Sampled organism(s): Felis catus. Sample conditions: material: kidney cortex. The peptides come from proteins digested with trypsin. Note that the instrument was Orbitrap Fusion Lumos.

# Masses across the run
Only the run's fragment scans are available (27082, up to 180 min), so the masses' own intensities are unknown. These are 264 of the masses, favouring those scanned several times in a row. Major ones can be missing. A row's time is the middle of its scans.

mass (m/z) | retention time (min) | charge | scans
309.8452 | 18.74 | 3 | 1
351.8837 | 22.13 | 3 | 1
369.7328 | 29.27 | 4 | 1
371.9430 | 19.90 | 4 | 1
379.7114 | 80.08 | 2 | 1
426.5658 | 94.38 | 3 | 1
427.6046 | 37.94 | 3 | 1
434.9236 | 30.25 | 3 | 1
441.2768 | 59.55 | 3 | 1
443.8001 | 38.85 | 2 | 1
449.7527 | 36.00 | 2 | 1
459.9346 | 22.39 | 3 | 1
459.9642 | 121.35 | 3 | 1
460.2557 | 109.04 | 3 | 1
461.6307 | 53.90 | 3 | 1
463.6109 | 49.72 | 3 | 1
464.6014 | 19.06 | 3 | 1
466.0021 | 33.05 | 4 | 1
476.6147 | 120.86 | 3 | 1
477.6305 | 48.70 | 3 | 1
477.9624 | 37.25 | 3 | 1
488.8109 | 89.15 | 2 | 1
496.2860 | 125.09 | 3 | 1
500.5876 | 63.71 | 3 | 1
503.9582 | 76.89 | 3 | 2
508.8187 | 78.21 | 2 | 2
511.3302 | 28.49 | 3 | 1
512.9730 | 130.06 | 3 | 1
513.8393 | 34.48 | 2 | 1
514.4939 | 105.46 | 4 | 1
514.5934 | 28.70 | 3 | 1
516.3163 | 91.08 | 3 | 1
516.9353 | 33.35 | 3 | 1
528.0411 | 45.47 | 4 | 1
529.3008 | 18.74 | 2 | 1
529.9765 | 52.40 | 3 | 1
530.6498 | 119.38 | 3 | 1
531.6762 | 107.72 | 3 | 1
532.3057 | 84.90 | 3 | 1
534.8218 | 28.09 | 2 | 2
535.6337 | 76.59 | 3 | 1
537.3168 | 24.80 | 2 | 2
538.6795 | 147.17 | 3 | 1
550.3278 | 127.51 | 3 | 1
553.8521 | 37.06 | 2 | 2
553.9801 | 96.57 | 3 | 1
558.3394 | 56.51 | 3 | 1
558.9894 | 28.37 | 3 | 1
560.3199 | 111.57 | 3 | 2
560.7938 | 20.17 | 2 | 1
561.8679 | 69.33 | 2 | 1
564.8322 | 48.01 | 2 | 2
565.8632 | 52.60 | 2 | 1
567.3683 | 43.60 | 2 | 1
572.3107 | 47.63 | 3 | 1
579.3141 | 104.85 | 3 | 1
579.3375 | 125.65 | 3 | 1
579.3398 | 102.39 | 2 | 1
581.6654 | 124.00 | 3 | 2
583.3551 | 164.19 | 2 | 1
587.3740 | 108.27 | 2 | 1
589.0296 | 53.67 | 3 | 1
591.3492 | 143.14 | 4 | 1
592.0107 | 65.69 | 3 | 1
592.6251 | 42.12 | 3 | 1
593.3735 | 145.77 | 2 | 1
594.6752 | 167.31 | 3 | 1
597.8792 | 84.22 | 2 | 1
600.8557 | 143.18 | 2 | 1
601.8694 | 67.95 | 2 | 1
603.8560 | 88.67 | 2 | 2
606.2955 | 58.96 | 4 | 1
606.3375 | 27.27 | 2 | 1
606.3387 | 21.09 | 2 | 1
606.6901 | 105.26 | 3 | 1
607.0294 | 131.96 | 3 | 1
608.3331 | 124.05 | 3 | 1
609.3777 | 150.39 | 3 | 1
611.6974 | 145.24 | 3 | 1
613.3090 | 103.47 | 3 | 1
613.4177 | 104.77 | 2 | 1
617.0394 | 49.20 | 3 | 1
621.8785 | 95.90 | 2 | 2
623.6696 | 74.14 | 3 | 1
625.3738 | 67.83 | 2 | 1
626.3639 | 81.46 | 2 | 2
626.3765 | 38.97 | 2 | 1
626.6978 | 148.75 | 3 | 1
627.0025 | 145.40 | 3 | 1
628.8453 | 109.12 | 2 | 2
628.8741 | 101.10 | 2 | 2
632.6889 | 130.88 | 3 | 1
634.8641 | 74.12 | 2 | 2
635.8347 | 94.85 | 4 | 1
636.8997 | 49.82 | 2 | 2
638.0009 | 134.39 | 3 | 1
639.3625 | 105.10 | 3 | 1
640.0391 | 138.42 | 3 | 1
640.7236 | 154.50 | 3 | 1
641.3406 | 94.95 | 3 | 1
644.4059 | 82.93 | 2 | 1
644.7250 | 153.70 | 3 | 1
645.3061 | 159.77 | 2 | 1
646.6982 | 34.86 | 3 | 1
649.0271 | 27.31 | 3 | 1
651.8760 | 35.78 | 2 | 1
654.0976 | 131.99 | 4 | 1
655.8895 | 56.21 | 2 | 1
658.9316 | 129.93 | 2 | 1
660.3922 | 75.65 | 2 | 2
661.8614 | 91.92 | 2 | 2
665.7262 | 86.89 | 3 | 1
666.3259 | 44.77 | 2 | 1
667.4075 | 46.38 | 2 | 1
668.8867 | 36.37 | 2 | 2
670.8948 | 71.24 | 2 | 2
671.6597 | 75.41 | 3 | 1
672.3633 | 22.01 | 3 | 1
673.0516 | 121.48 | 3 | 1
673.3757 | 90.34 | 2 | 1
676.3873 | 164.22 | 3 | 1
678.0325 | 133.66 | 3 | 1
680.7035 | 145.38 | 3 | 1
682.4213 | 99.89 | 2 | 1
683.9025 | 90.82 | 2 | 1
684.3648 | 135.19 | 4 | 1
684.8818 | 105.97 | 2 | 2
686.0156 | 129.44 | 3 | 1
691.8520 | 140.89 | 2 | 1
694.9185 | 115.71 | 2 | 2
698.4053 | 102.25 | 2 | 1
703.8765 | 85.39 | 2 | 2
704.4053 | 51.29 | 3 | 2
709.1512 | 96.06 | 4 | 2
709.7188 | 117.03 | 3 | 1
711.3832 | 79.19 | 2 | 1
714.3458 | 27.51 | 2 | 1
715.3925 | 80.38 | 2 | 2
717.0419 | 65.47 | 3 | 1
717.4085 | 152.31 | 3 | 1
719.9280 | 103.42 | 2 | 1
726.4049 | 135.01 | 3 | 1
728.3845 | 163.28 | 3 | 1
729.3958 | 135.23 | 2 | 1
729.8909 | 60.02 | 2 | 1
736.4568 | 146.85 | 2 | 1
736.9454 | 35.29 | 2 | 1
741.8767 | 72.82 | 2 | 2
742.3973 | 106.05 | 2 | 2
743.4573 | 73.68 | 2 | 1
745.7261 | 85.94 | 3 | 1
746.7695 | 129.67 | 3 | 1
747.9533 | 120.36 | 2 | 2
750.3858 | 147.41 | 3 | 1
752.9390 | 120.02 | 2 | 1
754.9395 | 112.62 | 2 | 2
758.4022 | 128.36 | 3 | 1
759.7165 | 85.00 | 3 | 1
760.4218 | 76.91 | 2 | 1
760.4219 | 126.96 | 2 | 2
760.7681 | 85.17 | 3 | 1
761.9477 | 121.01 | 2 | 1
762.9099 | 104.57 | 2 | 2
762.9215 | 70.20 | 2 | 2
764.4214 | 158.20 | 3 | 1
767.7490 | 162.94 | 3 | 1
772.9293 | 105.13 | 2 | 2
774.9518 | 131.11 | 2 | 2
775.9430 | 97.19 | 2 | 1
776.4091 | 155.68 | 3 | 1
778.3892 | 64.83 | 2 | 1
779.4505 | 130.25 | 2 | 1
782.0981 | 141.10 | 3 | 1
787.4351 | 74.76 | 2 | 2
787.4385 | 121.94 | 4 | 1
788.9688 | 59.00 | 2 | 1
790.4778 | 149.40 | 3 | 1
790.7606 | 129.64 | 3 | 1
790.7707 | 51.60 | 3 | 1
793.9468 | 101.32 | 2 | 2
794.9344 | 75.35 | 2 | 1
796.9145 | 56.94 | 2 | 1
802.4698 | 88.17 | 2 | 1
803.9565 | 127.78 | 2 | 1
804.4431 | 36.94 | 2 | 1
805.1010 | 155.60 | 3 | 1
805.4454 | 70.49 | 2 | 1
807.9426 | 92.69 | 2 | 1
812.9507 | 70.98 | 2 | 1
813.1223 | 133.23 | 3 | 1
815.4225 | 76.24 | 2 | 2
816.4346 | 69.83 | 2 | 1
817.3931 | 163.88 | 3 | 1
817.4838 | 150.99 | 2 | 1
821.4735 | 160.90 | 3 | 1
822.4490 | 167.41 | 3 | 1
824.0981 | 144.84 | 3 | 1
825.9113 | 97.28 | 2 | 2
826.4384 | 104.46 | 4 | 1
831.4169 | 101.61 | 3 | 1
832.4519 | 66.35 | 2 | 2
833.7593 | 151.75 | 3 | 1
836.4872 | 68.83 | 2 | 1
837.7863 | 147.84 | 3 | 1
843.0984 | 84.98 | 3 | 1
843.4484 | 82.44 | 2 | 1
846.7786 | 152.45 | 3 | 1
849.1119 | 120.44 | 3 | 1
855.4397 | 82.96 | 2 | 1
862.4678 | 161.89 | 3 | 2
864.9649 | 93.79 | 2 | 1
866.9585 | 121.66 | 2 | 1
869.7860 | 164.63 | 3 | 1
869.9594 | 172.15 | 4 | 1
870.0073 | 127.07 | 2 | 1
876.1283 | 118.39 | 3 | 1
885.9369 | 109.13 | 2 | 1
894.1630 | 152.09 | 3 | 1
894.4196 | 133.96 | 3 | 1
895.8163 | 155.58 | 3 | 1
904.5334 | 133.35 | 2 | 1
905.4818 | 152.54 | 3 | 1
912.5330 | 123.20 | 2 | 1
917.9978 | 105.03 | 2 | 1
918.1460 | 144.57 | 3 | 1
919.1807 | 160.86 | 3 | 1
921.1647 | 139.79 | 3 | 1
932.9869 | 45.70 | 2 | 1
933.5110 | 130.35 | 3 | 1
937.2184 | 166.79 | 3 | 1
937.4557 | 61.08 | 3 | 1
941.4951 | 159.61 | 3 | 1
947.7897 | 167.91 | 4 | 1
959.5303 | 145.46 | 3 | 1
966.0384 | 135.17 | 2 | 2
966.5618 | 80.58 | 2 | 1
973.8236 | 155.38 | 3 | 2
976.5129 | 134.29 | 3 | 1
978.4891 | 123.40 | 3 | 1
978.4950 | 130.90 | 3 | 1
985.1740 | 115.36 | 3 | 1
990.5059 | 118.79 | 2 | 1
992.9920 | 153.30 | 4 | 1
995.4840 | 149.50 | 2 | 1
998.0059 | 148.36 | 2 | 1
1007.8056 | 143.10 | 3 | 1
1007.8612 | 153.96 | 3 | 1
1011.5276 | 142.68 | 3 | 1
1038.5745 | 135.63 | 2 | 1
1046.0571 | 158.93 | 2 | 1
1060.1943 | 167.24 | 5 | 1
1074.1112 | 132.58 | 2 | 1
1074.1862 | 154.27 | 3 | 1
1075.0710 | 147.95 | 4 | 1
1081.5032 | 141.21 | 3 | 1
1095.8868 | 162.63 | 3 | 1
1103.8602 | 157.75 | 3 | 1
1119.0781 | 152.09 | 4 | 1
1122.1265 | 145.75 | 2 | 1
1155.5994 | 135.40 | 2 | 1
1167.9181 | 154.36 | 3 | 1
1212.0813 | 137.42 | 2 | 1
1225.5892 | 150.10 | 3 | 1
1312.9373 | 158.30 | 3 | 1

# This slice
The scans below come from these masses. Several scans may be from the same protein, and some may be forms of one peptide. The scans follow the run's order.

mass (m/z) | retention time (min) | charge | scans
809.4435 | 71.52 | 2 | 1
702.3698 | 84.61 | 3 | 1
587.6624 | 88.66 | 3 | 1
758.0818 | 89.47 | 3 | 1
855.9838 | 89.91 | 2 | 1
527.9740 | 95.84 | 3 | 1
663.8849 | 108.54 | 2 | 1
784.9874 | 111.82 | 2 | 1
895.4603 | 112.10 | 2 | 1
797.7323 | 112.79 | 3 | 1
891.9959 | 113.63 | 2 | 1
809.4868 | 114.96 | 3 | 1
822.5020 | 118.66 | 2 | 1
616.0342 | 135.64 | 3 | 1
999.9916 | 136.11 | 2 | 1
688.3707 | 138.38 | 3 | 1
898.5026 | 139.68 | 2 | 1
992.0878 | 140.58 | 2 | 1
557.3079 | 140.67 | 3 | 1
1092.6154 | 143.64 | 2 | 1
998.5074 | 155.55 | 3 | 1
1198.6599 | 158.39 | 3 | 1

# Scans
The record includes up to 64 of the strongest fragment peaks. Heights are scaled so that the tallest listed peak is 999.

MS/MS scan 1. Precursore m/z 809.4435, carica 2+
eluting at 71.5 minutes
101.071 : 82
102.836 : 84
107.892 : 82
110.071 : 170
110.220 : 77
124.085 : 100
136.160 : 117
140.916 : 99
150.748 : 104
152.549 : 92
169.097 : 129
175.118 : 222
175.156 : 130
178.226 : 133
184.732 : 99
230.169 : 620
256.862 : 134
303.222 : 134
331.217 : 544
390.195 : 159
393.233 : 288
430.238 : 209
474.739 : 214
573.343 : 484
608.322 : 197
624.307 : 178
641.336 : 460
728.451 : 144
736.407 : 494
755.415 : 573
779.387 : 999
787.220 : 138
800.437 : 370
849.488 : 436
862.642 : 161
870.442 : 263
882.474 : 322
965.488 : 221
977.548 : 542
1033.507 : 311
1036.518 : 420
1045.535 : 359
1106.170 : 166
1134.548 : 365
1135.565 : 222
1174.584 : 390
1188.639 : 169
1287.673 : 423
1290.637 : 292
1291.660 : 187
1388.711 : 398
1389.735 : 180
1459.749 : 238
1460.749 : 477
Peak annotations:
| m/z | ion |
|---|---|
| 175.118 | y1 |
| 430.238 | y4 |
| 641.336 | y6 |
| 882.474 | y8 |
| 1045.535 | y9 |
| 1174.584 | y10 |
| 1287.673 | y11 |
| 331.217 | b1 |
| 573.343 | b3 |
| 736.407 | b4 |
| 849.488 | b5 |
| 977.548 | b6 |
| 1188.639 | b8 |
| 624.307 | y6-NH3 |
| 303.222 | a1 |
| 800.437 | prec-H2O++ |
| 101.071 | immonium Q |
| 230.169 | whole tag |
Possible identities:
1. [TMT6plex]-TIEYLQPNPASR [firm, 99%]
From: Endophilin-A2 (SH3GL1, A0ABI8AR65)

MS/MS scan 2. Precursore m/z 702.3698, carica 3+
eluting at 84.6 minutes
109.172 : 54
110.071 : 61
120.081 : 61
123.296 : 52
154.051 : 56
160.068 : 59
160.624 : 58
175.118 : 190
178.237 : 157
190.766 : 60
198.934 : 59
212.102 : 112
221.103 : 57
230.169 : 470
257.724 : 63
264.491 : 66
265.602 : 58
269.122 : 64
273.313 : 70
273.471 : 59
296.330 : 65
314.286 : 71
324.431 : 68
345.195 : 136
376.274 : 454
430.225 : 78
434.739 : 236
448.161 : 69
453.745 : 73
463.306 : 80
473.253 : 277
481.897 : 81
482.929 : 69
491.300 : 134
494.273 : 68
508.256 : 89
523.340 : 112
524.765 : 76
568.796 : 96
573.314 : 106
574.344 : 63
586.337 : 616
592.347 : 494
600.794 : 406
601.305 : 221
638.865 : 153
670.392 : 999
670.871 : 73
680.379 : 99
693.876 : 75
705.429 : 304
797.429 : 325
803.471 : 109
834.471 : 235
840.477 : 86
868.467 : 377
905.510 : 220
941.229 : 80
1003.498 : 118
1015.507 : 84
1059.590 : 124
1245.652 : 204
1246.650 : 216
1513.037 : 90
Peak annotations:
| m/z | ion |
|---|---|
| 376.274 | y1 |
| 491.300 | y2 |
| 592.347 | y3 |
| 705.429 | y4 |
| 834.471 | y5 |
| 905.510 | y6 |
| 473.253 | b2 |
| 586.337 | b3 |
| 797.429 | b5 |
| 868.467 | b6 |
| 1015.507 | b7 |
| 840.477 | a6 |
| 230.169 | whole tag |
Possible identities:
1. [TMT6plex]-QDLPNAM[Oxidation]NAAEITDK[TMT6plex] [good, 95%]
From: ADP ribosylation factor 1 (ARF3, A0ABI7ZS83)

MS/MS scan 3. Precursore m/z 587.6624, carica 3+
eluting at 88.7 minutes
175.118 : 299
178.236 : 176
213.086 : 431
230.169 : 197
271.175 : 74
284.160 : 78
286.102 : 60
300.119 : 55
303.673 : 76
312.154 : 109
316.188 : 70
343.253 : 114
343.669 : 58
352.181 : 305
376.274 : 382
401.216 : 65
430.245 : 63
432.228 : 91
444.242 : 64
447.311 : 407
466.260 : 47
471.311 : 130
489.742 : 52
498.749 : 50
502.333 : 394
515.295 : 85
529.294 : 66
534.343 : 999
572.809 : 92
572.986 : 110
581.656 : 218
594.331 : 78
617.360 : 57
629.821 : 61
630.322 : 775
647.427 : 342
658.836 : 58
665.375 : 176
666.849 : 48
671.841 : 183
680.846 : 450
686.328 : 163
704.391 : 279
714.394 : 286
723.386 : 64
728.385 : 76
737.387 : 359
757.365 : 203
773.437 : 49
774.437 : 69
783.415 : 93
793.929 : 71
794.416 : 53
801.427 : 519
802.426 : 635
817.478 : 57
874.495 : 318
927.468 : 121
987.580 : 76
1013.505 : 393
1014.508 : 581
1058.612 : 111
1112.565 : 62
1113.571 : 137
Peak annotations:
| m/z | ion |
|---|---|
| 175.118 | y1 |
| 502.333 | y4 |
| 617.360 | y5 |
| 704.391 | y6 |
| 817.478 | y7 |
| 874.495 | y8 |
| 987.580 | y9 |
| 1058.612 | y10 |
| 665.375 | y12++ |
| 432.228 | b2 |
| 352.181 | b4++ |
| 444.242 | b6++ |
| 529.294 | b8++ |
| 572.809 | b9++ |
| 630.322 | b10++ |
| 680.846 | b11++ |
| 737.387 | b12++ |
| 793.929 | b13++ |
| 271.175 | y2-NH3 |
| 686.328 | b4-NH3 |
| 343.669 | b4-NH3++ |
| 757.365 | b5-NH3 |
| 927.468 | b7-NH3 |
| 671.841 | b11-H2O++ |
| 728.385 | b12-H2O++ |
| 581.656 | prec-H2O+++ |
| 230.169 | whole tag |
Possible identities:
1. [TMT6plex]-SDRDALGISDTLIR [firm, 99%]
From: Cystathionine gamma-lyase (CTH, A0ABI7Y2U1)

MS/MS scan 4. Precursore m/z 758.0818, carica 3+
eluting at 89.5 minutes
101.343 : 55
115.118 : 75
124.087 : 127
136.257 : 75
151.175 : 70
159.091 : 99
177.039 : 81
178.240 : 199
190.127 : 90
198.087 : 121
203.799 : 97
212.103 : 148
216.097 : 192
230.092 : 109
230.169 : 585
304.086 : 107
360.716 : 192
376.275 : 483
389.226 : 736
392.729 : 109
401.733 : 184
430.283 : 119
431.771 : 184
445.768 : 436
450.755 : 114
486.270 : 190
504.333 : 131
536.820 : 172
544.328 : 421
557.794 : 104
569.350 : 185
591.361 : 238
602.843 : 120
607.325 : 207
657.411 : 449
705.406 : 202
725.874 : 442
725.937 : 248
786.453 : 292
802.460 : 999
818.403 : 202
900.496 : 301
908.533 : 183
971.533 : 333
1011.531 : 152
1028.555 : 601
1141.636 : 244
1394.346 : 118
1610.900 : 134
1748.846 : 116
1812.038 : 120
Peak annotations:
| m/z | ion |
|---|---|
| 376.275 | y1 |
| 504.333 | y2 |
| 591.361 | y3 |
| 705.406 | y4 |
| 802.460 | y5 |
| 401.733 | y5++ |
| 430.283 | b2 |
| 544.328 | b3 |
| 657.411 | b4 |
| 786.453 | b5 |
| 900.496 | b6 |
| 971.533 | b7 |
| 1028.555 | b8 |
| 1141.636 | b9 |
| 392.729 | y5-H2O++ |
| 1011.531 | b8-NH3 |
| 198.087 | NT-H2O internal |
| 212.103 | NP internal |
| 216.097 | NT internal |
| 230.169 | whole tag |
Possible identities:
1. [TMT6plex]-SLNLENAGINTNPNSQK[TMT6plex] [firm, 99%]
From: thioredoxin-disulfide reductase (NADPH) (TXNRD2, A0ABI7ZHH9)

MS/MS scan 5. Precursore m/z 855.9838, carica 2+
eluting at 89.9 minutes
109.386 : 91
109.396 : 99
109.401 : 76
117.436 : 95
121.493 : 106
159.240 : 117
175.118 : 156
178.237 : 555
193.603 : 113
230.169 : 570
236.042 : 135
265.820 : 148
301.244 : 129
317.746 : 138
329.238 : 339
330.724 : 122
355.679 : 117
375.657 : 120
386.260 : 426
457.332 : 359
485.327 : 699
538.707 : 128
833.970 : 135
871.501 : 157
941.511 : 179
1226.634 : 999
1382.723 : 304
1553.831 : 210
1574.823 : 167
Peak annotations:
| m/z | ion |
|---|---|
| 175.118 | y1 |
| 871.501 | y8 |
| 1226.634 | y11 |
| 1382.723 | y13 |
| 329.238 | b1 |
| 386.260 | b2 |
| 485.327 | b3 |
| 941.511 | b7 |
| 301.244 | a1 |
| 457.332 | a3 |
| 230.169 | whole tag |
Possible identities:
1. [TMT6plex]-VGVPQ[Deamidated]ETPALTVNR [fair, 80%]
From: Acetyl-CoA acyltransferase 2 (ACAA2, A0ABI7Y556), if the peptide is right

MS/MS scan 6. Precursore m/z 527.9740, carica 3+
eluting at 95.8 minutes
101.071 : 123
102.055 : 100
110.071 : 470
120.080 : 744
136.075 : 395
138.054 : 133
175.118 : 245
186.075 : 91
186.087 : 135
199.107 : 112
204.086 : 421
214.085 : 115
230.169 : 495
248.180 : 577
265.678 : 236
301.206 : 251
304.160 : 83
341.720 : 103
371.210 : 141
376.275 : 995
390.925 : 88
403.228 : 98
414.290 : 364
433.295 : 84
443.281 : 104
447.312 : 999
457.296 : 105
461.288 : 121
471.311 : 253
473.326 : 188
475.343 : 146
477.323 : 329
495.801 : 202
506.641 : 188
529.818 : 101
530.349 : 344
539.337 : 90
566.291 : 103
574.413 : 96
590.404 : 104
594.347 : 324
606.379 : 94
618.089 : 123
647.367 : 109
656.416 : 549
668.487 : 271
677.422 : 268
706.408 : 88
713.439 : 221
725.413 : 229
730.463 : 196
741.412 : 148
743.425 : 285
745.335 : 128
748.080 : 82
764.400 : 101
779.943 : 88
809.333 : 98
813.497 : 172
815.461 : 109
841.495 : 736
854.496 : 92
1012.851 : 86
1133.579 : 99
Peak annotations:
| m/z | ion |
|---|---|
| 376.275 | y1 |
| 447.312 | y2 |
| 594.347 | y3 |
| 741.412 | y4 |
| 371.210 | y4++ |
| 301.206 | b1 |
| 414.290 | b2 |
| 656.416 | b4 |
| 713.439 | b5 |
| 841.495 | b6 |
| 530.349 | y3-CH4SO |
| 813.497 | a6 |
| 506.641 | prec-CH4SO+++ |
| 101.071 | immonium Q |
| 102.055 | immonium E |
| 120.080 | immonium F |
| 230.169 | whole tag |
Possible identities:
1. [TMT6plex]-ALIEGQFM[Oxidation]AK[TMT6plex] [firm, 99%]
From: Xylulose kinase (XYLB, A0ABI7WP69)

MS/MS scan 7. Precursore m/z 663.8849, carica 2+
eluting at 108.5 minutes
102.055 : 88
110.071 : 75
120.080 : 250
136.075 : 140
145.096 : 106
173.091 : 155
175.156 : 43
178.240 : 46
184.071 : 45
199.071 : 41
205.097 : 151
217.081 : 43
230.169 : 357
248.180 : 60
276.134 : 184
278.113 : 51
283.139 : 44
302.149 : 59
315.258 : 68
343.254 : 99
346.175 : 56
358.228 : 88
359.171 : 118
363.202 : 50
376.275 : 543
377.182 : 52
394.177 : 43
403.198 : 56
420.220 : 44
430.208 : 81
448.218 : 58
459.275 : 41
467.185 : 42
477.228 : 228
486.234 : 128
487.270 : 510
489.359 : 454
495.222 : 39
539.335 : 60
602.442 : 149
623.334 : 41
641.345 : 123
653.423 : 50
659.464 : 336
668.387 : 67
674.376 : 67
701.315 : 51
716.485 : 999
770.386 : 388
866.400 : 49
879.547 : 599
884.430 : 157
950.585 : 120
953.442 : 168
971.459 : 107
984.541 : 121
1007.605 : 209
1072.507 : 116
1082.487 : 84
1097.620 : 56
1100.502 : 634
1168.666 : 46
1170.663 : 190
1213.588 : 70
Peak annotations:
| m/z | ion |
|---|---|
| 376.275 | y1 |
| 489.359 | y2 |
| 602.442 | y3 |
| 659.464 | y4 |
| 716.485 | y5 |
| 879.547 | y6 |
| 950.585 | y7 |
| 1007.605 | y8 |
| 173.091 | b2 |
| 377.182 | b4 |
| 448.218 | b5 |
| 302.149 | b3-H2O |
| 359.171 | b4-H2O |
| 430.208 | b5-H2O |
| 145.096 | a2 |
| 420.220 | a5 |
| 205.097 | FG internal |
| 276.134 | AFG internal |
| 278.113 | YGG internal |
| 120.080 | immonium F |
| 136.075 | immonium Y |
| 230.169 | whole tag |
Possible identities:
1. TAFGAYGGLLK[TMT6plex] [firm, 99%]
From: Acetyl-CoA acyltransferase 2 (ACAA2, A0ABI7Y556)

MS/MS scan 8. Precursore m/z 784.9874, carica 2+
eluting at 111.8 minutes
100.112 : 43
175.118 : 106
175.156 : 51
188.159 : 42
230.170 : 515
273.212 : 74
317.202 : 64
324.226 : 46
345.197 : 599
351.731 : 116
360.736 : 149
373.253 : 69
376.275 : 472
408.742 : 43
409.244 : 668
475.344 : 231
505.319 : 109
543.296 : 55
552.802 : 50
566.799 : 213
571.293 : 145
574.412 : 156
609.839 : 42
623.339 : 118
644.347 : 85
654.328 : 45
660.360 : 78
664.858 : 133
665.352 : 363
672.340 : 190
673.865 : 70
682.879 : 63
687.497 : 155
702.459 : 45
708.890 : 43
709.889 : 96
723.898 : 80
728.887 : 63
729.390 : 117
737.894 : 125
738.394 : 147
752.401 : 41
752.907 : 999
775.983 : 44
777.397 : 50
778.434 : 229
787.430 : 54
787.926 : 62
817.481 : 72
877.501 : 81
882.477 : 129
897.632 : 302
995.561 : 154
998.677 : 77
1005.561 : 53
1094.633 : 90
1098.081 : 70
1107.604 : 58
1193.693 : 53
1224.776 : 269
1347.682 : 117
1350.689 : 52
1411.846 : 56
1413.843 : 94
Peak annotations:
| m/z | ion |
|---|---|
| 376.275 | y1 |
| 475.344 | y2 |
| 574.412 | y3 |
| 687.497 | y4 |
| 897.632 | y6 |
| 998.677 | y7 |
| 1224.776 | y9 |
| 345.197 | b1 |
| 571.293 | b3 |
| 672.340 | b4 |
| 882.477 | b6 |
| 995.561 | b7 |
| 1094.633 | b8 |
| 1193.693 | b9 |
| 654.328 | b4-H2O |
| 317.202 | a1 |
| 543.296 | a3 |
| 644.347 | a4 |
| 775.983 | prec-H2O++ |
| 324.226 | PII internal |
| 230.170 | whole tag |
Possible identities:
1. [TMT6plex]-DPETPIIVVK[TMT6plex] [firm, 99%]
From: Villin-1 (VIL1, A0ABI7YPH3)

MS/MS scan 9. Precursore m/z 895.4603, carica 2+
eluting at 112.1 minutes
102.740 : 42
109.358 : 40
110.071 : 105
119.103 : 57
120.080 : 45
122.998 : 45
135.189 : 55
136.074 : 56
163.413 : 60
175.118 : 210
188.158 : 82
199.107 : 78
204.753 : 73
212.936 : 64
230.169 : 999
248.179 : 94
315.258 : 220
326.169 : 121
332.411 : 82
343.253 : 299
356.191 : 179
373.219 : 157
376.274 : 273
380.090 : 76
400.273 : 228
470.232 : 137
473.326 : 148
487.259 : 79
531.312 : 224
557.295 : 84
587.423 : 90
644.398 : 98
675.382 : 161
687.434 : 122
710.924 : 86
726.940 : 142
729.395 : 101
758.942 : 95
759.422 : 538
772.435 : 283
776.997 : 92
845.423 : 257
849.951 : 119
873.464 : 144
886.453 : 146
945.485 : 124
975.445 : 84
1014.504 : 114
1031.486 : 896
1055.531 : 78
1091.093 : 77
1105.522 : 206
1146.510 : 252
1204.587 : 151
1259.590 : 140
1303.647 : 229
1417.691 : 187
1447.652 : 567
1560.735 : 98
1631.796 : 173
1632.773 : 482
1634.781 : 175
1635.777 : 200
Peak annotations:
| m/z | ion |
|---|---|
| 175.118 | y1 |
| 373.219 | y3 |
| 487.259 | y4 |
| 845.423 | y7 |
| 1031.486 | y9 |
| 1146.510 | y10 |
| 1259.590 | y11 |
| 1447.652 | y13 |
| 343.253 | b1 |
| 400.273 | b2 |
| 531.312 | b3 |
| 644.398 | b4 |
| 759.422 | b5 |
| 945.485 | b7 |
| 1105.522 | b8 |
| 1204.587 | b9 |
| 1303.647 | b10 |
| 1417.691 | b11 |
| 356.191 | y3-NH3 |
| 470.232 | y4-NH3 |
| 315.258 | a1 |
| 886.453 | prec-H2O++ |
| 199.107 | PT internal |
| 230.169 | whole tag |
Possible identities:
1. [TMT6plex]-IGMIDGEC[Carbamidomethyl]VVNPTR [firm, 99%]
From: polyribonucleotide nucleotidyltransferase (PNPT1, A0ABI7VQZ0)

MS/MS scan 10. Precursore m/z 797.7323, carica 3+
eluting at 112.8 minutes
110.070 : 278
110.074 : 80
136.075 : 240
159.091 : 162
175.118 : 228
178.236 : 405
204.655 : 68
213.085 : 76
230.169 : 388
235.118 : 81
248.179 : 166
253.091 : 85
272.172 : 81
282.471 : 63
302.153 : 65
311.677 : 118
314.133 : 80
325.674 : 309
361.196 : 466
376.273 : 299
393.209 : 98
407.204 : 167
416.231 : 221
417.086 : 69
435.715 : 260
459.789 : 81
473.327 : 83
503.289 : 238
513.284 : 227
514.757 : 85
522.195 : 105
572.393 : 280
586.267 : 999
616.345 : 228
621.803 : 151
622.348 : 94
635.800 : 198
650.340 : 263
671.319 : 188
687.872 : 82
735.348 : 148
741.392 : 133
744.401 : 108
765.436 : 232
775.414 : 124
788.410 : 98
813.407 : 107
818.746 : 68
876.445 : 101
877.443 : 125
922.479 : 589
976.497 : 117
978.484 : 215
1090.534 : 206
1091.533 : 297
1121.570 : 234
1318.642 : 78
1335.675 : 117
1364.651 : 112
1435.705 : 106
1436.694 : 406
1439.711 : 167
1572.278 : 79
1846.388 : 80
Peak annotations:
| m/z | ion |
|---|---|
| 175.118 | y1 |
| 361.196 | y2 |
| 922.479 | y7 |
| 1121.570 | y9 |
| 1335.675 | y11 |
| 416.231 | b2 |
| 513.284 | b3 |
| 650.340 | b4 |
| 325.674 | b4++ |
| 813.407 | b5 |
| 407.204 | b5++ |
| 435.715 | b6++ |
| 586.267 | b8++ |
| 635.800 | b9++ |
| 671.319 | b10++ |
| 735.348 | b11++ |
| 1318.642 | y11-NH3 |
| 622.348 | a4 |
| 235.118 | PH internal |
| 253.091 | HD internal |
| 522.195 | YGWD internal |
| 110.070 | immonium H |
| 136.075 | immonium Y |
| 159.091 | immonium W |
| 230.169 | whole tag |
Possible identities:
1. [TMT6plex]-DAPHYGWDVAQPVLHDWR [firm, 99%]
From: thioredoxin-disulfide reductase (NADPH) (TXNRD2, A0ABI7ZHH9)

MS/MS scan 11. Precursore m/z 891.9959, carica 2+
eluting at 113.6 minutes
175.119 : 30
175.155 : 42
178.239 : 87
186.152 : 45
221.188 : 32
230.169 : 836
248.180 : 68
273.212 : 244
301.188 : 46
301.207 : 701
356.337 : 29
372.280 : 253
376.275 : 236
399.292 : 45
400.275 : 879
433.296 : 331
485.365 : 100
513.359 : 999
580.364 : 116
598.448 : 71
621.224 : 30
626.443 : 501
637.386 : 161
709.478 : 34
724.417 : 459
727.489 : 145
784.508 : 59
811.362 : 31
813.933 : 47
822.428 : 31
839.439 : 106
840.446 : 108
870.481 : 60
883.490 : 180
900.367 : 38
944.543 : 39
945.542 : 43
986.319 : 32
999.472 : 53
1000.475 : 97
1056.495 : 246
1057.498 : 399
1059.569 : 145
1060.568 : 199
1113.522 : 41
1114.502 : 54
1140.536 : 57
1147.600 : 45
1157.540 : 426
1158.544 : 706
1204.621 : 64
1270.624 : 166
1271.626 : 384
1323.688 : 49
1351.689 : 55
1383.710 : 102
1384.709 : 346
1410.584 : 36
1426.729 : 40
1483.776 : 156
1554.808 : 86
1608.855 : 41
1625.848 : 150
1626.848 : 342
Peak annotations:
| m/z | ion |
|---|---|
| 376.275 | y1 |
| 433.296 | y2 |
| 580.364 | y3 |
| 637.386 | y4 |
| 724.417 | y5 |
| 839.439 | y6 |
| 999.472 | y7 |
| 1056.495 | y8 |
| 1157.540 | y9 |
| 1270.624 | y10 |
| 1383.710 | y11 |
| 301.207 | b1 |
| 400.275 | b2 |
| 513.359 | b3 |
| 626.443 | b4 |
| 727.489 | b5 |
| 784.508 | b6 |
| 944.543 | b7 |
| 1059.569 | b8 |
| 709.478 | b5-H2O |
| 273.212 | a1 |
| 372.280 | a2 |
| 485.365 | a3 |
| 598.448 | a4 |
| 230.169 | whole tag |
| 840.446 | y6 iso1 |
| 945.542 | b7 iso1 |
Possible identities:
1. [TMT6plex]-AVLITGC[Carbamidomethyl]DSGFGK[TMT6plex] [firm, 99%]
From: 11-beta-hydroxysteroid dehydrogenase type 2 (HSD11B2, A0ABI7W842)

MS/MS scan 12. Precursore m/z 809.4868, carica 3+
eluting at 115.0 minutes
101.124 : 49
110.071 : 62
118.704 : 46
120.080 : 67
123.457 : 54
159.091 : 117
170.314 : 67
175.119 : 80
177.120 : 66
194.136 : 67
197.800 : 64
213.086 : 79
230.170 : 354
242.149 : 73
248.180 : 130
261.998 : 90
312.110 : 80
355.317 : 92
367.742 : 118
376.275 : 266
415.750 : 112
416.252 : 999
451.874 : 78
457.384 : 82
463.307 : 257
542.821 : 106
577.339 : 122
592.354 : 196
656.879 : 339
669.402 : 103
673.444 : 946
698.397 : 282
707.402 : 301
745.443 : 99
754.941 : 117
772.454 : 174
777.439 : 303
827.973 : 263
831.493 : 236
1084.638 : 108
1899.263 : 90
Peak annotations:
| m/z | ion |
|---|---|
| 376.275 | y1 |
| 463.307 | y2 |
| 673.444 | y4 |
| 831.493 | b3 |
| 416.252 | b3++ |
| 1084.638 | b6 |
| 542.821 | b6++ |
| 592.354 | b7++ |
| 656.879 | b8++ |
| 707.402 | b9++ |
| 827.973 | b11++ |
| 698.397 | b9-H2O++ |
| 754.941 | b10-H2O++ |
| 242.149 | IQ internal |
| 230.170 | whole tag |
Possible identities:
1. [TMT6plex]-K[TMT6plex]EN[Deamidated]GPVVETIQVPLSK[TMT6plex] [firm, 98%]
From: polyribonucleotide nucleotidyltransferase (PNPT1, A0ABI7VQZ0)

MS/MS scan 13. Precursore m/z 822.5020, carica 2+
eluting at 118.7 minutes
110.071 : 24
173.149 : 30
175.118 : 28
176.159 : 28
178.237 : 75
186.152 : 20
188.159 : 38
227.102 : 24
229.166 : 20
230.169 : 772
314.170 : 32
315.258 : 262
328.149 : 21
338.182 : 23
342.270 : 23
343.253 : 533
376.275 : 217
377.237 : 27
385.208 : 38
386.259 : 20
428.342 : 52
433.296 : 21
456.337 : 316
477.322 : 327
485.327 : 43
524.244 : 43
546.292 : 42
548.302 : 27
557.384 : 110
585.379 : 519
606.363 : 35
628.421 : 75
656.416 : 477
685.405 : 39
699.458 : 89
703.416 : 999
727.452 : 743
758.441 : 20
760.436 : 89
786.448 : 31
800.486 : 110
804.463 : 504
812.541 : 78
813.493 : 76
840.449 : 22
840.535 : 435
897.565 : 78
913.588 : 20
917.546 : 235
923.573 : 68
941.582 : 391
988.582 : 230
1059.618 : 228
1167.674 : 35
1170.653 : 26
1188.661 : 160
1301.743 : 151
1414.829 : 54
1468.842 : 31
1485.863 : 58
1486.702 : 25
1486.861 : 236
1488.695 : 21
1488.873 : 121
Peak annotations:
| m/z | ion |
|---|---|
| 376.275 | y1 |
| 477.322 | y2 |
| 606.363 | y3 |
| 703.416 | y4 |
| 804.463 | y5 |
| 917.546 | y6 |
| 988.582 | y7 |
| 1059.618 | y8 |
| 1188.661 | y9 |
| 1301.743 | y10 |
| 343.253 | b1 |
| 456.337 | b2 |
| 585.379 | b3 |
| 656.416 | b4 |
| 727.452 | b5 |
| 840.535 | b6 |
| 941.582 | b7 |
| 1167.674 | b9 |
| 685.405 | y4-H2O |
| 786.448 | y5-H2O |
| 1170.653 | y9-H2O |
| 923.573 | b7-H2O |
| 315.258 | a1 |
| 428.342 | a2 |
| 557.384 | a3 |
| 628.421 | a4 |
| 699.458 | a5 |
| 812.541 | a6 |
| 913.588 | a7 |
| 813.493 | prec-H2O++ |
| 227.102 | PE internal |
| 314.170 | LEA internal |
| 328.149 | TPE internal |
| 385.208 | LEAA internal |
| 230.169 | whole tag |
Possible identities:
1. [TMT6plex]-LLEAAITPETK[TMT6plex] [firm, 99%]
From: Cystathionine gamma-lyase (CTH, A0ABI7Y2U1)

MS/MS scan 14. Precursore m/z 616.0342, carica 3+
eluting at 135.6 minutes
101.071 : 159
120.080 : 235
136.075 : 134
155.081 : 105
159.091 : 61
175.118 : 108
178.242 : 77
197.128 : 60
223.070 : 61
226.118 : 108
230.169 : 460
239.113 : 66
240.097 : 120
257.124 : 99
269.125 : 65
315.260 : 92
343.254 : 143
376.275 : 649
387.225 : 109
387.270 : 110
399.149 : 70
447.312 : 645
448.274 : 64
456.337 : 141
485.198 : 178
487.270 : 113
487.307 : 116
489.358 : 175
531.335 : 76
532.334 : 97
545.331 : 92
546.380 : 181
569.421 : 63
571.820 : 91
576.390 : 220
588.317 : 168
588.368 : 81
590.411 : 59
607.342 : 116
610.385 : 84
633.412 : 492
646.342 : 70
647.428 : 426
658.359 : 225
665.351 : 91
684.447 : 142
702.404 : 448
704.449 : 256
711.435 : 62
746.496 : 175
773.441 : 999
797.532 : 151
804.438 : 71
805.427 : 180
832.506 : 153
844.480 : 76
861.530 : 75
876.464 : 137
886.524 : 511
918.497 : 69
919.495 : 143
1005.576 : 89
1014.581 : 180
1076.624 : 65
Peak annotations:
| m/z | ion |
|---|---|
| 376.275 | y1 |
| 447.312 | y2 |
| 546.380 | y3 |
| 633.412 | y4 |
| 704.449 | y5 |
| 832.506 | y6 |
| 343.254 | b1 |
| 702.404 | b4 |
| 773.441 | b5 |
| 886.524 | b6 |
| 1014.581 | b7 |
| 315.260 | a1 |
| 257.124 | QQ internal |
| 101.071 | immonium Q |
| 230.169 | whole tag |
Possible identities:
1. [TMT6plex]-IVMEAIQQASVAK[TMT6plex] [firm, 99%]
From: polyribonucleotide nucleotidyltransferase (PNPT1, A0ABI7VQZ0)

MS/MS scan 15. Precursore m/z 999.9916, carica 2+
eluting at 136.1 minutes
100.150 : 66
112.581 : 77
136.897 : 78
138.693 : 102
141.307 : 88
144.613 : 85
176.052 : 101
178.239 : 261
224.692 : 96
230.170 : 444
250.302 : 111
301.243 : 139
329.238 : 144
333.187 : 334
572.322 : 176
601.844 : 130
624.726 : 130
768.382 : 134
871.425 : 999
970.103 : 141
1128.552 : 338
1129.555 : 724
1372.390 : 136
Peak annotations:
| m/z | ion |
|---|---|
| 333.187 | y3 |
| 871.425 | y8 |
| 329.238 | b1 |
| 572.322 | b4 |
| 1128.552 | b8 |
| 301.243 | a1 |
| 230.170 | whole tag |
Possible identities:
1. [TMT6plex]-VGGEFFFDPQPTDASR [good, 90%]
From: Oxidoreductase NAD-binding domain-containing protein 1 (OXNAD1, A0ABI8A210)

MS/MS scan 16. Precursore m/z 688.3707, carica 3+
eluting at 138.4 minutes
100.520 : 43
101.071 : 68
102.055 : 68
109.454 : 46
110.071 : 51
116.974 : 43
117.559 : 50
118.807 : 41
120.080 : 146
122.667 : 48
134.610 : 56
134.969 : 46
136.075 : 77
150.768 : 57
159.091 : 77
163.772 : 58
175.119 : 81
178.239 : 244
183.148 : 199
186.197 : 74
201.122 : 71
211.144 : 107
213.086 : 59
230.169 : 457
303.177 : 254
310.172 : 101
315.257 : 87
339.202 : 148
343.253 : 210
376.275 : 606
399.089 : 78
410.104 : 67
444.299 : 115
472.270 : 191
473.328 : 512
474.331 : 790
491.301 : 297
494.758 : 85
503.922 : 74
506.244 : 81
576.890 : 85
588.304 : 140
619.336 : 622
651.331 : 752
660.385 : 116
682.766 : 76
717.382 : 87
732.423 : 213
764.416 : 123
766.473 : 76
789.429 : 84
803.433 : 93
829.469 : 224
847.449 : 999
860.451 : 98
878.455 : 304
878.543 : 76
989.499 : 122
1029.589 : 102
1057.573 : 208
Peak annotations:
| m/z | ion |
|---|---|
| 376.275 | y1 |
| 491.301 | y2 |
| 651.331 | y3 |
| 764.416 | y4 |
| 878.455 | y5 |
| 472.270 | b2 |
| 619.336 | b3 |
| 732.423 | b4 |
| 847.449 | b5 |
| 860.451 | y5-H2O |
| 494.758 | y6-H2O++ |
| 183.148 | PL-CO internal |
| 211.144 | PL internal |
| 213.086 | DP internal |
| 339.202 | PLQ internal |
| 101.071 | immonium Q |
| 120.080 | immonium F |
| 230.169 | whole tag |
Possible identities:
1. [TMT6plex]-QNFIDPLQNLC[Carbamidomethyl]DK[TMT6plex] [firm, 99%]
From: Endophilin-A2 (SH3GL1, A0ABI8AR65)

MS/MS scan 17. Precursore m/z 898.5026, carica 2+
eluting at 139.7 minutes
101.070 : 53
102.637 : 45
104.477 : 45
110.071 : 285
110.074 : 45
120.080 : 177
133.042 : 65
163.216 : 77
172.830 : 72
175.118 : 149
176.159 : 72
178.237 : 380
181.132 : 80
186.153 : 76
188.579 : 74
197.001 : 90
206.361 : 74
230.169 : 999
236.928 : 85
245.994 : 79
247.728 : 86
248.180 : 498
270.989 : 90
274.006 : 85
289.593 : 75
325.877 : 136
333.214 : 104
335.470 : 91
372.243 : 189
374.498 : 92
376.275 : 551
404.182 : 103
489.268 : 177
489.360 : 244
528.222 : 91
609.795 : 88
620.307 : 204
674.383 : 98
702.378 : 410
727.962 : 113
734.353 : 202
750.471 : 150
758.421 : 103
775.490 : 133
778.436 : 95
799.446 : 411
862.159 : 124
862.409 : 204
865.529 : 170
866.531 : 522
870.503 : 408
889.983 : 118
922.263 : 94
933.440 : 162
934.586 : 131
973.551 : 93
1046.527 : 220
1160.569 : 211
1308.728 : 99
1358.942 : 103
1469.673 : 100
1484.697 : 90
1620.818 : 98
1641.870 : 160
Peak annotations:
| m/z | ion |
|---|---|
| 376.275 | y1 |
| 489.360 | y2 |
| 750.471 | y4 |
| 934.586 | y6 |
| 489.268 | b3 |
| 620.307 | b4 |
| 734.353 | b5 |
| 862.409 | b6 |
| 933.440 | b7 |
| 1046.527 | b8 |
| 1160.569 | b9 |
| 333.214 | a1 |
| 889.983 | prec-NH3++ |
| 101.070 | immonium Q |
| 120.080 | immonium F |
| 230.169 | whole tag |
Possible identities:
1. [TMT6plex]-MGAMNQALNFIK[TMT6plex] [firm, 99%]
From: Villin-1 (VIL1, A0ABI7YPH3)

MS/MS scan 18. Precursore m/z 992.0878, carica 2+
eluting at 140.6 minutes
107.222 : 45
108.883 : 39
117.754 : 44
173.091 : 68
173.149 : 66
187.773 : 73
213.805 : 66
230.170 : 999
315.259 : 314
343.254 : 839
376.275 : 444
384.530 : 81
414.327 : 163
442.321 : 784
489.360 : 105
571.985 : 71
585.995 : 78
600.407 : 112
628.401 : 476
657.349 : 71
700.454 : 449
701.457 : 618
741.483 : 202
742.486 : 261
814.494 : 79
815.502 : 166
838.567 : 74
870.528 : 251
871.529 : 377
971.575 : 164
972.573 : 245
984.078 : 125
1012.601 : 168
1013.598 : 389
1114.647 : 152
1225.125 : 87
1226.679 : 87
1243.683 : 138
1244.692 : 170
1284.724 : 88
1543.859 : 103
Peak annotations:
| m/z | ion |
|---|---|
| 376.275 | y1 |
| 489.360 | y2 |
| 700.454 | y4 |
| 814.494 | y5 |
| 1012.601 | y7 |
| 343.254 | b1 |
| 442.321 | b2 |
| 628.401 | b3 |
| 741.483 | b4 |
| 870.528 | b5 |
| 971.575 | b6 |
| 315.259 | a1 |
| 414.327 | a2 |
| 600.407 | a3 |
| 230.170 | whole tag |
Possible identities:
1. [TMT6plex]-LVWIETPTNPNLK[TMT6plex] [firm, 99%]
From: Cystathionine gamma-lyase (CTH, A0ABI7Y2U1)

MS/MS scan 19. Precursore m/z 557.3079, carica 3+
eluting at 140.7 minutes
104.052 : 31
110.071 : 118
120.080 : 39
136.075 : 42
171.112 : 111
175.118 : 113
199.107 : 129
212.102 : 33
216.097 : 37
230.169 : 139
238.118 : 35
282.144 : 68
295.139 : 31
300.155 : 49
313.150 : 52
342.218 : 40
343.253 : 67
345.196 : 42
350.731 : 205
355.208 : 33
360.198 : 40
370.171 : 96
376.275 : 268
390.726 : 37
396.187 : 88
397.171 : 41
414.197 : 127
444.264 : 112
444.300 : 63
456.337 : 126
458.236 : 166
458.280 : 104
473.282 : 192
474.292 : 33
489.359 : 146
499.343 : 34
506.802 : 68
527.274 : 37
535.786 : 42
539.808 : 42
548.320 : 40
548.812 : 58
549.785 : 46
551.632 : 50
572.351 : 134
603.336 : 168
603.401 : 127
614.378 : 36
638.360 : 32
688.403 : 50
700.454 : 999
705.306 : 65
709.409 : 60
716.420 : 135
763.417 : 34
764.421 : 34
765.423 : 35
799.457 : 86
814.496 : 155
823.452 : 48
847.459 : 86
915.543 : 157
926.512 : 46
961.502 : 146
Peak annotations:
| m/z | ion |
|---|---|
| 175.118 | y1 |
| 360.198 | y3 |
| 473.282 | y4 |
| 572.351 | y5 |
| 709.409 | y6 |
| 355.208 | y6++ |
| 823.452 | y7 |
| 343.253 | b1 |
| 474.292 | b2 |
| 603.336 | b3 |
| 716.420 | b4 |
| 847.459 | b5 |
| 961.502 | b6 |
| 549.785 | b7++ |
| 551.632 | prec-NH3+++ |
| 104.052 | immonium M |
| 110.071 | immonium H |
| 230.169 | whole tag |
Possible identities:
1. [TMT6plex]-LMEIMNHVLGQR [firm, 99%]
From: Villin-1 (VIL1, A0ABI7YPH3)

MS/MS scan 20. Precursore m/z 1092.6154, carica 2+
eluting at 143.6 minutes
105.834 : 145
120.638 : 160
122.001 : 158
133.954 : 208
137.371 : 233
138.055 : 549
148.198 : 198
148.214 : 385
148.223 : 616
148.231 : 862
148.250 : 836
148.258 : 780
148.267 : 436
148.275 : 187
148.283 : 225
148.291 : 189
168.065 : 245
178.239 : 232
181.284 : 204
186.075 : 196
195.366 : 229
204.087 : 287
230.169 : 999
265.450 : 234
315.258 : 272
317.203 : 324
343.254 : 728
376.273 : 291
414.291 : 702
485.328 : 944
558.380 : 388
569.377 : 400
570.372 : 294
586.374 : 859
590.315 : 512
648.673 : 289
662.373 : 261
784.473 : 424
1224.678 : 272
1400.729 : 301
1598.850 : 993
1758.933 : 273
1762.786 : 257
Peak annotations:
| m/z | ion |
|---|---|
| 569.377 | y5 |
| 1598.850 | y15 |
| 343.254 | b1 |
| 414.291 | b2 |
| 485.328 | b3 |
| 586.374 | b4 |
| 784.473 | b6 |
| 1224.678 | b11 |
| 315.258 | a1 |
| 558.380 | a4 |
| 230.169 | whole tag |
Possible identities:
1. [TMT6plex]-LAATPTPGASQVYEALLPR [good, 90%]
From: Xylulose kinase (XYLB, A0ABI7WP69)

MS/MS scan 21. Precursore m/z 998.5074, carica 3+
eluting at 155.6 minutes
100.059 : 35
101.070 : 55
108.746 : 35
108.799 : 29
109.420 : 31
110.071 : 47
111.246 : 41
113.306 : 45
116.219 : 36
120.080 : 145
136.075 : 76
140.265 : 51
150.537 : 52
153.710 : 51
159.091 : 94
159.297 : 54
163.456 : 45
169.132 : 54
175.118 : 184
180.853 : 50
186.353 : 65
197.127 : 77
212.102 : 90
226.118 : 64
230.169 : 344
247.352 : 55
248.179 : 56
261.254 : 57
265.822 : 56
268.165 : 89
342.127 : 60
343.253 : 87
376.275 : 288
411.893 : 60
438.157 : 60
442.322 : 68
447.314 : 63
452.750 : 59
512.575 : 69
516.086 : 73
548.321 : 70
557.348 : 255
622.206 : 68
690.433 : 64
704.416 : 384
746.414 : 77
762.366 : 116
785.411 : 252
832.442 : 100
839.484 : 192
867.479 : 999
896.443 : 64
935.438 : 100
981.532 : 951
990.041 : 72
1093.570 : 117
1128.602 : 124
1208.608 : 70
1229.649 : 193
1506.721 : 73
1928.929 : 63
Peak annotations:
| m/z | ion |
|---|---|
| 175.118 | y1 |
| 785.411 | y7 |
| 981.532 | y9 |
| 1128.602 | y10 |
| 1229.649 | y11 |
| 343.253 | b1 |
| 442.322 | b2 |
| 557.348 | b3 |
| 704.416 | b4 |
| 867.479 | b5 |
| 1093.570 | b7 |
| 1208.608 | b8 |
| 839.484 | a5 |
| 169.132 | PV-CO internal |
| 197.127 | PV internal |
| 268.165 | PVA internal |
| 342.127 | PED internal |
| 101.070 | immonium Q |
| 120.080 | immonium F |
| 136.075 | immonium Y |
| 230.169 | whole tag |
Possible identities:
1. [TMT6plex]-IVDFYPEDNNSLQTFPVPVAEVDR [firm, 99%]
From: Nuclear receptor 2C2 associated protein (NR2C2AP, A0ABI7Z5M7)

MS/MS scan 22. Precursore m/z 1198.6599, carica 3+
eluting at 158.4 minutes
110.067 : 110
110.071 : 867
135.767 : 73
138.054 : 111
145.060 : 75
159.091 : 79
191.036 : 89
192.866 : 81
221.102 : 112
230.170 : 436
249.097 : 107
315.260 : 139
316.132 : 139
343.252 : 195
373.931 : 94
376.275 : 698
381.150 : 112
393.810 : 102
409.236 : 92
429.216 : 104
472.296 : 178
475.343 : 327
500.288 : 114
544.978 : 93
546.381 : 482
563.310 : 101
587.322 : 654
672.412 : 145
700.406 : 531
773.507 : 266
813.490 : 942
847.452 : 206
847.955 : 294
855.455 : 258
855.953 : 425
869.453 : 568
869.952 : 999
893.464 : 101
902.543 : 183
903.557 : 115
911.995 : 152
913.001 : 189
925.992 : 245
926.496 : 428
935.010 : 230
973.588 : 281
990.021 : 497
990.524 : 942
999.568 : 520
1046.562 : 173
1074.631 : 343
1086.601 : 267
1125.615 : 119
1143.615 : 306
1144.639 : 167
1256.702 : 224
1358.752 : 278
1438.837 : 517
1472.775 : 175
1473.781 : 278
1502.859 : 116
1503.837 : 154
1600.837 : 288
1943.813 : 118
Peak annotations:
| m/z | ion |
|---|---|
| 376.275 | y1 |
| 475.343 | y2 |
| 546.381 | y3 |
| 773.507 | y5 |
| 902.543 | y6 |
| 973.588 | y7 |
| 1074.631 | y8 |
| 343.252 | b1 |
| 472.296 | b2 |
| 587.322 | b3 |
| 700.406 | b4 |
| 813.490 | b5 |
| 999.568 | b6 |
| 1086.601 | b7 |
| 1143.615 | b8 |
| 1256.702 | b9 |
| 1472.775 | b11 |
| 1600.837 | b12 |
| 869.453 | b13++ |
| 925.992 | b14++ |
| 990.021 | b15++ |
| 1046.562 | b16++ |
| 1438.837 | y12-CH4SO |
| 1125.615 | b8-H2O |
| 315.260 | a1 |
| 672.412 | a4 |
| 145.060 | SG internal |
| 316.132 | PM[Oxidation]A internal |
| 381.150 | DQH internal |
| 429.216 | LPM[Oxidation]A internal |
| 500.288 | ILWS internal |
| 110.071 | immonium H |
| 159.091 | immonium W |
| 230.170 | whole tag |
| 869.952 | b13++ iso1 |
| 926.496 | b14++ iso1 |
| 990.524 | b15++ iso1 |
| 1473.781 | b11 iso1 |
Possible identities:
1. [TMT6plex]-LEDILWSGLTDQHIQLPM[Oxidation]AITAENLAVK[TMT6plex] [firm, 99%]
From: Acetyl-CoA acyltransferase 2 (ACAA2, A0ABI7Y556)

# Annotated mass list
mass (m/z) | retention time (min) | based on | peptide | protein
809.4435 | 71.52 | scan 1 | [TMT6plex]-TIEYLQPNPASR | SH3GL1
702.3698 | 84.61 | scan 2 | [TMT6plex]-QDLPNAM[Oxidation]NAAEITDK[TMT6plex] | ARF3
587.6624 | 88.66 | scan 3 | [TMT6plex]-SDRDALGISDTLIR | CTH
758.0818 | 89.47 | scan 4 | [TMT6plex]-SLNLENAGINTNPNSQK[TMT6plex] | TXNRD2
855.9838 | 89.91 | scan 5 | [TMT6plex]-VGVPQ[Deamidated]ETPALTVNR (uncertain) | ACAA2, if the peptide is right
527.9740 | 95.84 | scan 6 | [TMT6plex]-ALIEGQFM[Oxidation]AK[TMT6plex] | XYLB
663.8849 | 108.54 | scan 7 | TAFGAYGGLLK[TMT6plex] | ACAA2
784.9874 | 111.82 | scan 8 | [TMT6plex]-DPETPIIVVK[TMT6plex] | VIL1
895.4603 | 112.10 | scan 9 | [TMT6plex]-IGMIDGEC[Carbamidomethyl]VVNPTR | PNPT1
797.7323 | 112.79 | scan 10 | [TMT6plex]-DAPHYGWDVAQPVLHDWR | TXNRD2
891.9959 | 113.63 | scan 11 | [TMT6plex]-AVLITGC[Carbamidomethyl]DSGFGK[TMT6plex] | HSD11B2
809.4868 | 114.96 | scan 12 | [TMT6plex]-K[TMT6plex]EN[Deamidated]GPVVETIQVPLSK[TMT6plex] | PNPT1
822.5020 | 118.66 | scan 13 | [TMT6plex]-LLEAAITPETK[TMT6plex] | CTH
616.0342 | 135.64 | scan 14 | [TMT6plex]-IVMEAIQQASVAK[TMT6plex] | PNPT1
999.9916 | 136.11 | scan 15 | [TMT6plex]-VGGEFFFDPQPTDASR | OXNAD1
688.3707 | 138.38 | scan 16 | [TMT6plex]-QNFIDPLQNLC[Carbamidomethyl]DK[TMT6plex] | SH3GL1
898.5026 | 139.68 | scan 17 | [TMT6plex]-MGAMNQALNFIK[TMT6plex] | VIL1
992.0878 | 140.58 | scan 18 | [TMT6plex]-LVWIETPTNPNLK[TMT6plex] | CTH
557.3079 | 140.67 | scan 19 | [TMT6plex]-LMEIMNHVLGQR | VIL1
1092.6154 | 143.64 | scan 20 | [TMT6plex]-LAATPTPGASQVYEALLPR | XYLB
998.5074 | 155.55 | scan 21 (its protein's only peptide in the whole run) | [TMT6plex]-IVDFYPEDNNSLQTFPVPVAEVDR | NR2C2AP (rests on one peptide)
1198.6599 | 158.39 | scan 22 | [TMT6plex]-LEDILWSGLTDQHIQLPM[Oxidation]AITAENLAVK[TMT6plex] | ACAA2

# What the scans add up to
- Scans 1 and 16: 2 peptides of Endophilin-A2 (SH3GL1, A0ABI8AR65). These scans cover residues 54-65 and 137-149 of its 372 residues.
- Scans 3, 13 and 18: 3 peptides of Cystathionine gamma-lyase (CTH, A0ABI7Y2U1). These scans cover residues 142-165 and 362-375 of its 405 residues.
- Scans 4 and 10: 2 peptides of thioredoxin-disulfide reductase (NADPH) (TXNRD2, A0ABI7ZHH9). These scans cover residues 85-102 and 300-316 of its 498 residues.
- Scans 6 and 20: 2 peptides of Xylulose kinase (XYLB, A0ABI7WP69). These scans cover residues 410-419 and 501-519 of its 553 residues.
- Scans 7 and 22: 2 peptides of Acetyl-CoA acyltransferase 2 (ACAA2, A0ABI7Y556). These scans cover residues 15-25 and 144-171 of its 397 residues. Scan 5 may belong here too.
- Scans 8, 17 and 19: 3 peptides of Villin-1 (VIL1, A0ABI7YPH3). These scans cover residues 222-233, 309-320 and 690-699 of its 827 residues.
- Scans 9, 12 and 14: 3 peptides of polyribonucleotide nucleotidyltransferase (PNPT1, A0ABI7VQZ0). These scans cover residues 177-190, 554-566 and 585-600 of its 768 residues.